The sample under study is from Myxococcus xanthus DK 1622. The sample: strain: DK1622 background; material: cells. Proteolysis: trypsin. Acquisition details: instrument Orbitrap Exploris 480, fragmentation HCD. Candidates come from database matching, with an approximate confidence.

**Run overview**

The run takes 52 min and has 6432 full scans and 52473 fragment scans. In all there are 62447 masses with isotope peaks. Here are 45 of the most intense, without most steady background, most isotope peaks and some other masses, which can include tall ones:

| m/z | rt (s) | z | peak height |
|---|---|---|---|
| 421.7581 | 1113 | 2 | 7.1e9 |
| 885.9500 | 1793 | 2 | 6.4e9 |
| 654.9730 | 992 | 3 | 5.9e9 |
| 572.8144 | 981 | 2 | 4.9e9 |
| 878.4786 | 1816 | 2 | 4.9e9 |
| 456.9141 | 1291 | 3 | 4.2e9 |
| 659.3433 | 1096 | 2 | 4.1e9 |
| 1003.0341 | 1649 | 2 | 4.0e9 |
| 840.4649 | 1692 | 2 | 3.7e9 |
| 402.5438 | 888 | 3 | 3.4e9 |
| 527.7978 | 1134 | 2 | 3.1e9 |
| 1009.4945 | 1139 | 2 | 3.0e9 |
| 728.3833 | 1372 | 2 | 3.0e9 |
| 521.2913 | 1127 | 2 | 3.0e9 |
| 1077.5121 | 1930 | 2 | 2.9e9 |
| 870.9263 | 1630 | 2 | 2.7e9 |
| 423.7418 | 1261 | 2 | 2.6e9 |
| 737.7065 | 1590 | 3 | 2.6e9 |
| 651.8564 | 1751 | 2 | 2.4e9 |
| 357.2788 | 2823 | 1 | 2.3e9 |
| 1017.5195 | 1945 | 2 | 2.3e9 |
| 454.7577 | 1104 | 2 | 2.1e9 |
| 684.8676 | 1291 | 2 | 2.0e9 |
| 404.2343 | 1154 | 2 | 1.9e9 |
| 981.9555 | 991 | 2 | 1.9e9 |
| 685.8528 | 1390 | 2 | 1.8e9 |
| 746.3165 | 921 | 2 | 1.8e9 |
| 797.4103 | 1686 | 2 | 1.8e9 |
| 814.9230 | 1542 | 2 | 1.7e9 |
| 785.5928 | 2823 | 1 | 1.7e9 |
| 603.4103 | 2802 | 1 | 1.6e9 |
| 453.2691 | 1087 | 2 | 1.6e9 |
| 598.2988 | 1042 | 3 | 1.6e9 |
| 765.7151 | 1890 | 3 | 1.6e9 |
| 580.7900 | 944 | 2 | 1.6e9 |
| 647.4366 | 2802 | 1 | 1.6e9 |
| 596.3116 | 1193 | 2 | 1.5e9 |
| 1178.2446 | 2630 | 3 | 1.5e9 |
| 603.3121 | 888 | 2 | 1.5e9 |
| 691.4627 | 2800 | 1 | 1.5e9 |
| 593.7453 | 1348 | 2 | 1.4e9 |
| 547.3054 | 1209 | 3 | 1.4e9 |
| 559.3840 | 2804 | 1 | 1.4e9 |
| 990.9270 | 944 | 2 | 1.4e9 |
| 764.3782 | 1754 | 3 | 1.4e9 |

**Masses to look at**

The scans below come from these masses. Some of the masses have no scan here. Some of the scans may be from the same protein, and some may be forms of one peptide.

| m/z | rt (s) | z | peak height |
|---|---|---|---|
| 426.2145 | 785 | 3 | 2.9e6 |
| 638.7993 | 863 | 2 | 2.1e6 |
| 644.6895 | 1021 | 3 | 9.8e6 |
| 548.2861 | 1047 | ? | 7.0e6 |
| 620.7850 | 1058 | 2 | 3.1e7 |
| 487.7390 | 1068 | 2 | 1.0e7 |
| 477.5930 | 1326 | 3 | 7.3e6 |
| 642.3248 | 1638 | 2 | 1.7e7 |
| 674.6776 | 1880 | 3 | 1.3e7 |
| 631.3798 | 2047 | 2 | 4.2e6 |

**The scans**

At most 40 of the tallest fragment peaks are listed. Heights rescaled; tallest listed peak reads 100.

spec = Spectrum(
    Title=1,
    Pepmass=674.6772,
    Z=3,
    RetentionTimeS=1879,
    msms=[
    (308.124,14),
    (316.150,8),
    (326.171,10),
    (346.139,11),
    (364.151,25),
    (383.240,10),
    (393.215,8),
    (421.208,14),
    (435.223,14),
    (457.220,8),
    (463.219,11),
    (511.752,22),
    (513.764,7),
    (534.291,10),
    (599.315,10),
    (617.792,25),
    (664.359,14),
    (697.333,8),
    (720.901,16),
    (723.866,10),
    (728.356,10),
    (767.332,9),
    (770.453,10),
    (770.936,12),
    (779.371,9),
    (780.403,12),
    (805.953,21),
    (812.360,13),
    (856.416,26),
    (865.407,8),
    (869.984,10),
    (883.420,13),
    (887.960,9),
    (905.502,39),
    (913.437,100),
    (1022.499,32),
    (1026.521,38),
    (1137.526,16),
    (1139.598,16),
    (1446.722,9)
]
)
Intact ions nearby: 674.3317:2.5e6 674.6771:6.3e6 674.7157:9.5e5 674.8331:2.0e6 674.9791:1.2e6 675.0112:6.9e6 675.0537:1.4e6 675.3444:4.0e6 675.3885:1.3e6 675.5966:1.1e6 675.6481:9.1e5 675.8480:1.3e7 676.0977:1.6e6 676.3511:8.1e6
Interpreted peaks:
- 308.124: internal-SGY
- 316.150: internal-TDV
- 346.139: b3-H2O
- 364.151: b3
- 383.240: y3
- 421.208: internal-ISGY
- 435.223: a4
- 457.220: y9^2
- 463.219: b4
- 513.764: y10^2
- 599.315: y5
- 723.866: y14^2
- 728.356: y6
- 780.403: y15^2
- 856.416: y8
- 865.407: b8-H2O
- 883.420: b8
- 913.437: y9
- 1026.521: y10
- 1139.598: y11
- 1446.722: y14
Candidate: FTDVISGYLLGGAETDHVK (0.99)
Likely interfering peptide: IPDPIDYVEMR, charge 2, m/z 674.33; its peaks: b3 326.171, y5 697.333, y6 812.360, y8 1022.499, y9 1137.526

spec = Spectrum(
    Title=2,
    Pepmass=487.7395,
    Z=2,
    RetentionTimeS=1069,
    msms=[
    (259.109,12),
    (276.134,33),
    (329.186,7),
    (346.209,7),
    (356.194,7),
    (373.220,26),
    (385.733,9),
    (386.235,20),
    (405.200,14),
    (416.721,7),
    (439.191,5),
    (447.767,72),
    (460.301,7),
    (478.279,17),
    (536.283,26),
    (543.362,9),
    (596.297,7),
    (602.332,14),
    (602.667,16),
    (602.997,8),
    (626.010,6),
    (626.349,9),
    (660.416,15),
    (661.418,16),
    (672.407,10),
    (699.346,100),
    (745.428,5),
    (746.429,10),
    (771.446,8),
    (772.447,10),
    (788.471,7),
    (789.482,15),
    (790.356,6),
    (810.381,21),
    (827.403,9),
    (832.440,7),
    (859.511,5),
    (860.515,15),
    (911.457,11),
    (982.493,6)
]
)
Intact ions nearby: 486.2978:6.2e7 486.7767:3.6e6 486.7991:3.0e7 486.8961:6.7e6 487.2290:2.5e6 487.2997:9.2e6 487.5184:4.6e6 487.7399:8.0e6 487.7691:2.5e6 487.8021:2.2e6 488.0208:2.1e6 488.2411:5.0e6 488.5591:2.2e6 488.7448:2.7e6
Interpreted peaks:
- 259.109: b2-NH3
- 276.134: b2
- 356.194: y3-NH3
- 373.220: y3
- 405.200: y6-H2O^2
- 536.283: y4
- 699.346: y5
- 810.381: y6-NH3
- 827.403: y6
Candidate: FQYYPTR (0.99)

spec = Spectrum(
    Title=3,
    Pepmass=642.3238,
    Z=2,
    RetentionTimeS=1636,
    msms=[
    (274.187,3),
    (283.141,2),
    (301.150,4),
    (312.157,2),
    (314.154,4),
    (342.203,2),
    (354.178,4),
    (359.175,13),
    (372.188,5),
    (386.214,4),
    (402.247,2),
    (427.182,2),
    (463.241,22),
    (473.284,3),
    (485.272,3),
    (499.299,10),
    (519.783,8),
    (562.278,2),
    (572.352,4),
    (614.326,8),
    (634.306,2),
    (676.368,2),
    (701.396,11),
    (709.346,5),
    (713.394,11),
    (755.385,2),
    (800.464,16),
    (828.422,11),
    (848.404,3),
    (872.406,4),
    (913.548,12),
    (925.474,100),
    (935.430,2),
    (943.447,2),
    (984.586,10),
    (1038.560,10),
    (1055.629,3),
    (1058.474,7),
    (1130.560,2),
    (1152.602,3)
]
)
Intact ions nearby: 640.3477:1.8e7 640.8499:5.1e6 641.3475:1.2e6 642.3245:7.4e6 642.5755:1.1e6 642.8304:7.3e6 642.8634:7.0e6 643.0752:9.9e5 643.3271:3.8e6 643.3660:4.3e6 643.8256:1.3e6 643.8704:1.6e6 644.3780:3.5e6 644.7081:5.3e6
Interpreted peaks:
- 312.157: internal-PDV
- 359.175: b3
- 386.214: y4
- 427.182: internal-PDVD
- 463.241: y9^2
- 499.299: y5
- 519.783: y10^2
- 614.326: y6
- 713.394: y7
- 828.422: y8
- 925.474: y9
- 1038.560: y10
- 1152.602: y11
Candidate: MNLPDVDLGGPR (0.99)
Likely interfering peptide: SAAAALVEVAVQR, charge 2, m/z 642.87; its peaks: b4 301.150, b5 372.188, y3 402.247, y4 473.284, b6 485.272, y5 572.352, y6 701.396, y7 800.464, y8 913.548, y9 984.586, y10 1055.629

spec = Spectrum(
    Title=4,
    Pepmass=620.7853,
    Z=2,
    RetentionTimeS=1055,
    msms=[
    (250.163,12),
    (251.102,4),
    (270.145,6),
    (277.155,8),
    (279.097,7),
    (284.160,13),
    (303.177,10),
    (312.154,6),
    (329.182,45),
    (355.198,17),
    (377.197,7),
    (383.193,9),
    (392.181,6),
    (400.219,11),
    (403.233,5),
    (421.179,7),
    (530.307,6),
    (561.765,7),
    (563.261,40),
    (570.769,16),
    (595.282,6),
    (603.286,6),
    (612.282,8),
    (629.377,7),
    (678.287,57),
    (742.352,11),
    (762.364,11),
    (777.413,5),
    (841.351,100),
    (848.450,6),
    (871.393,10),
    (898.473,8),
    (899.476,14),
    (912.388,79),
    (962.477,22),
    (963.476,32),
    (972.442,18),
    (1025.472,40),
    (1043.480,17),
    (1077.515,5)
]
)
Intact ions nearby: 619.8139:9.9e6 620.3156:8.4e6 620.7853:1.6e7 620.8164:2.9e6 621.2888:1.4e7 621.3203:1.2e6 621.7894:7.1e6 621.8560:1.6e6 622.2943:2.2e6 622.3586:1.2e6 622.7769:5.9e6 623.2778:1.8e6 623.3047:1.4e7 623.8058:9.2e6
Interpreted peaks:
- 251.102: a2
- 279.097: b2
- 612.282: precursor-NH3^2
- 762.364: y6
- 962.477: y8
- 1077.515: y9
Candidate: YDSLDEETIR (0.90)

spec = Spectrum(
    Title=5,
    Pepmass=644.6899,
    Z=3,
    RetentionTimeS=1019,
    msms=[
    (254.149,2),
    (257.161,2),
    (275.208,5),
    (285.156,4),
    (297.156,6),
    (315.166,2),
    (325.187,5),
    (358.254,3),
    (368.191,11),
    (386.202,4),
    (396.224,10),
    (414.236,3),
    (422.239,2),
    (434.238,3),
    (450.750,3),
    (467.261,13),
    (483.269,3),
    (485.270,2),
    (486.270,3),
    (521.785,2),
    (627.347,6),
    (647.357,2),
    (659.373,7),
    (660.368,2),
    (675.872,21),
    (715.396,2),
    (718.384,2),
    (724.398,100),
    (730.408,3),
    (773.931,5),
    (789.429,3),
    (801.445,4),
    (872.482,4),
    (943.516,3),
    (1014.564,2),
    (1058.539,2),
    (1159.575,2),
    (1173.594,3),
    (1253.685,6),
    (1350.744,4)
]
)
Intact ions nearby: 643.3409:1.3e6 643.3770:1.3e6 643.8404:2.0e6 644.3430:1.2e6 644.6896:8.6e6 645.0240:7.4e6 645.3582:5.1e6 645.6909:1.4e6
Interpreted peaks:
- 257.161: a4
- 275.208: y2
- 285.156: b4
- 315.166: internal-AAAT
- 368.191: b5-H2O
- 386.202: b5
- 434.238: internal-PPPAA
- 467.261: b6-H2O
- 485.270: b6
- 627.347: y14^2
- 659.373: y6
- 675.872: y15^2
- 715.396: y16-H2O^2
- 724.398: y16^2
- 730.408: y7
- 773.931: y17^2
- 801.445: y8
- 872.482: y9
- 943.516: y10
- 1014.564: y11
- 1253.685: y14
- 1350.744: y15
Candidate: AAAATVPPPAAAAAAAPATDKK (0.99)

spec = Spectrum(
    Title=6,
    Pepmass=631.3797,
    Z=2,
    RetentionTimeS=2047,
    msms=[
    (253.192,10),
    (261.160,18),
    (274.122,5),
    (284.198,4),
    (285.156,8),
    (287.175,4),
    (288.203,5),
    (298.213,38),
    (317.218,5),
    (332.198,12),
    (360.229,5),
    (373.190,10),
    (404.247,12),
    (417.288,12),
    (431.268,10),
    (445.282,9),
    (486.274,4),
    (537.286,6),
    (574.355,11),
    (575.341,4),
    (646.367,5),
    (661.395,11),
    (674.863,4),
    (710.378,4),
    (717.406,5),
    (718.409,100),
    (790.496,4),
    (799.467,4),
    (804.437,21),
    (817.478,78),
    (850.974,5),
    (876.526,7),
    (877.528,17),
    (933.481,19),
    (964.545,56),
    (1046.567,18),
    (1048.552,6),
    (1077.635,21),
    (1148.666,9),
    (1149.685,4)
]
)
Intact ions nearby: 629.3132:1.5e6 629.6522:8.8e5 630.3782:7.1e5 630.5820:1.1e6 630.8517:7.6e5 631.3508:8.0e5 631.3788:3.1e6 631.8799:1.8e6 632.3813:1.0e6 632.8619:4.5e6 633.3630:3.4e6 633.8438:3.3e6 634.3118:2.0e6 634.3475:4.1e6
Interpreted peaks:
- 261.160: internal-LF
- 298.213: b3
- 317.218: y3
- 332.198: internal-ALF
- 360.229: internal-LFV
- 404.247: y4
- 417.288: a4
- 431.268: internal-ALFV
- 445.282: b4
- 574.355: y6
- 718.409: y8
- 799.467: y9-H2O
- 817.478: y9
- 964.545: y10
- 1077.635: y11
- 1148.666: y12
Candidate: LALFVGSGLSLGK (0.99)
Likely interfering peptide: TLLESAATWLR, charge 2, m/z 630.85; its peaks: y2 288.203, y5 646.367, y6 717.406, y7 804.437, y8 933.481, y9 1046.567

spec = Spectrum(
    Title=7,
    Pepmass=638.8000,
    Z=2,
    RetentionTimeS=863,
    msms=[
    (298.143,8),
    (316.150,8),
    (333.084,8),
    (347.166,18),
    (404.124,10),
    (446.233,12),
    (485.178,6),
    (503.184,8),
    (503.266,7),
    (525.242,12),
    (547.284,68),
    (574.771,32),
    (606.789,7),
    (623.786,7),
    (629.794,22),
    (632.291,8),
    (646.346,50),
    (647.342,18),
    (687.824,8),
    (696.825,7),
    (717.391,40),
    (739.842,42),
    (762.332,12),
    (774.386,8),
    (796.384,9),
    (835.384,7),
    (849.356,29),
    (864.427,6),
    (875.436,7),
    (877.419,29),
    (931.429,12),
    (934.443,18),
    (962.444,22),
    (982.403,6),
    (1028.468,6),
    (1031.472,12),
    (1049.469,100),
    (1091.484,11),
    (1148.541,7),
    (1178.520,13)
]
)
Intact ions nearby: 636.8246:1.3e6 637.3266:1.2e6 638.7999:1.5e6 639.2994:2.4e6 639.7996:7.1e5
Interpreted peaks:
- 298.143: internal-TVD-H2O
- 316.150: internal-TVD
- 333.084: internal-N(+0.98)GC(+57.02)
- 347.166: y3
- 404.124: internal-N(+0.98)GC(+57.02)A
- 446.233: y4
- 525.242: y10^2
- 547.284: y5
- 574.771: y11^2
- 629.794: precursor-H2O^2
- 646.346: y6
- 717.391: y7
- 877.419: y8
- 934.443: y9
- 1031.472: y10-H2O
- 1049.469: y10
- 1148.541: y11
Candidate: GAVN(+0.98)GC(+57.02)AVTVDGR (0.99)

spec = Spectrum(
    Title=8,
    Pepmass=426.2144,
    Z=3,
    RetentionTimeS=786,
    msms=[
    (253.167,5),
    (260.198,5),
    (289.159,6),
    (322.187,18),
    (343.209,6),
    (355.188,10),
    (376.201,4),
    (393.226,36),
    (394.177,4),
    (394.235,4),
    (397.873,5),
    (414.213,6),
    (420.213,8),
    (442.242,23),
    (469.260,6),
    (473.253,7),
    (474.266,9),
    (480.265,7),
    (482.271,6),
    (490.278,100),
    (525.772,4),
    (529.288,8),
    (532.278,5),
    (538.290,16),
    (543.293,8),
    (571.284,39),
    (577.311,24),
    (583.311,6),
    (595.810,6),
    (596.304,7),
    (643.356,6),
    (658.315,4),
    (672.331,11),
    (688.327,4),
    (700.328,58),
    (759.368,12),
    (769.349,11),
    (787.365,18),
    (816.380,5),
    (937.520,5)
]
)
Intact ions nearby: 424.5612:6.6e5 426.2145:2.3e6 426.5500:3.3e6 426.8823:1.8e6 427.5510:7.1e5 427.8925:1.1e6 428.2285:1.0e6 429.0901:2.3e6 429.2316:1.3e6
Interpreted peaks:
- 253.167: b2-NH3
- 289.159: y5^2
- 322.187: y2
- 376.201: y3-NH3
- 393.226: y3
- 420.213: precursor-H2O^3
- 442.242: b4
- 473.253: y4-NH3
- 490.278: y4
- 543.293: a5
- 571.284: b5
- 577.311: y5
- 672.331: a6
- 700.328: b6
- 759.368: a7
- 769.349: b7-H2O
- 787.365: b7
Candidate: LRGDEESPAFR (0.99)

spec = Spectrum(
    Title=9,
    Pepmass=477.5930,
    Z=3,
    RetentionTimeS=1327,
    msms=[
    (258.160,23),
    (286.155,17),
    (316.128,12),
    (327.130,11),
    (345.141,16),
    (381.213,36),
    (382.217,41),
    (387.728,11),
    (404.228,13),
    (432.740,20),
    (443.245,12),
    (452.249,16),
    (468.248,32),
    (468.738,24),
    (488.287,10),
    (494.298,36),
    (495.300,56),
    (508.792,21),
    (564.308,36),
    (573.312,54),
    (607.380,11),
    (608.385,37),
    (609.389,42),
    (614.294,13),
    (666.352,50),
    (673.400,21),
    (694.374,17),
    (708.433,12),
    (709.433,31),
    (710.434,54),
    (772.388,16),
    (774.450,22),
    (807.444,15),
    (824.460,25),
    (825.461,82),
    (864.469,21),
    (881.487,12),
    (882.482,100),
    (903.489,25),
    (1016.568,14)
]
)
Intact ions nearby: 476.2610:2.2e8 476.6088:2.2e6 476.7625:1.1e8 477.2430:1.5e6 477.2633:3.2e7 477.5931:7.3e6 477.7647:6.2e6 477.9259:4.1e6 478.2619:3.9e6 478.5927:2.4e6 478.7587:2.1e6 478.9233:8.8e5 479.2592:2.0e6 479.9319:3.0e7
Interpreted peaks:
- 258.160: a2
- 286.155: b2
- 387.728: y7^2
- 443.245: y8-H2O^2
- 452.249: y8^2
- 488.287: y4
- 508.792: y9^2
- 564.308: y10-H2O^2
- 573.312: y10^2
- 666.352: y11^2
- 673.400: y6
- 774.450: y7
- 903.489: y8
- 1016.568: y9
Candidate: VWELETGKELAR (0.99)
Likely interfering peptide: AGDTILFSK, charge 2, m/z 476.26; its peaks: b4 345.141, y3 381.213, y4 494.298, y5 607.380, y6 708.433

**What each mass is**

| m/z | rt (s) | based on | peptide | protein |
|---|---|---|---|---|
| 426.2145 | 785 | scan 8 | LRGDEESPAFR | Uncharacterized protein (Q1CVG3) |
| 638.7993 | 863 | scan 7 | GAVN(+0.98)GC(+57.02)AVTVDGR | WD domain, G-beta repeat protein (Q1D4W8) |
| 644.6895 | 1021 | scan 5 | AAAATVPPPAAAAAAAPATDKK | DUF481 domain-containing protein (Q1CZE8) |
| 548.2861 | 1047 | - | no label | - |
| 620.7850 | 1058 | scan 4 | YDSLDEETIR | WD domain, G-beta repeat protein (Q1D4W8) |
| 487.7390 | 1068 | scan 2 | FQYYPTR | DUF481 domain-containing protein (Q1CZE8) |
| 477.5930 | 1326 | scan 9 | VWELETGKELAR | WD domain, G-beta repeat protein (Q1D4W8) |
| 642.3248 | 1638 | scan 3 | MNLPDVDLGGPR | DUF481 domain-containing protein (Q1CZE8) |
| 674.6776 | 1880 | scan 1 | FTDVISGYLLGGAETDHVK | DUF481 domain-containing protein (Q1CZE8) |
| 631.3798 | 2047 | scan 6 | LALFVGSGLSLGK | WD domain, G-beta repeat protein (Q1D4W8) |

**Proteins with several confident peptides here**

- Scans 1, 2, 3 and 5: 4 peptides of DUF481 domain-containing protein (MXAN_6090, Q1CZE8). These scans cover residues 71-92, 171-189 and 232-250 of its 330 residues.
- Scans 4, 6, 7 and 9: 4 peptides of WD domain, G-beta repeat protein (MXAN_4130, Q1D4W8). These scans cover residues 564-575, 663-675, 1136-1148 and 1171-1180 of its 1399 residues.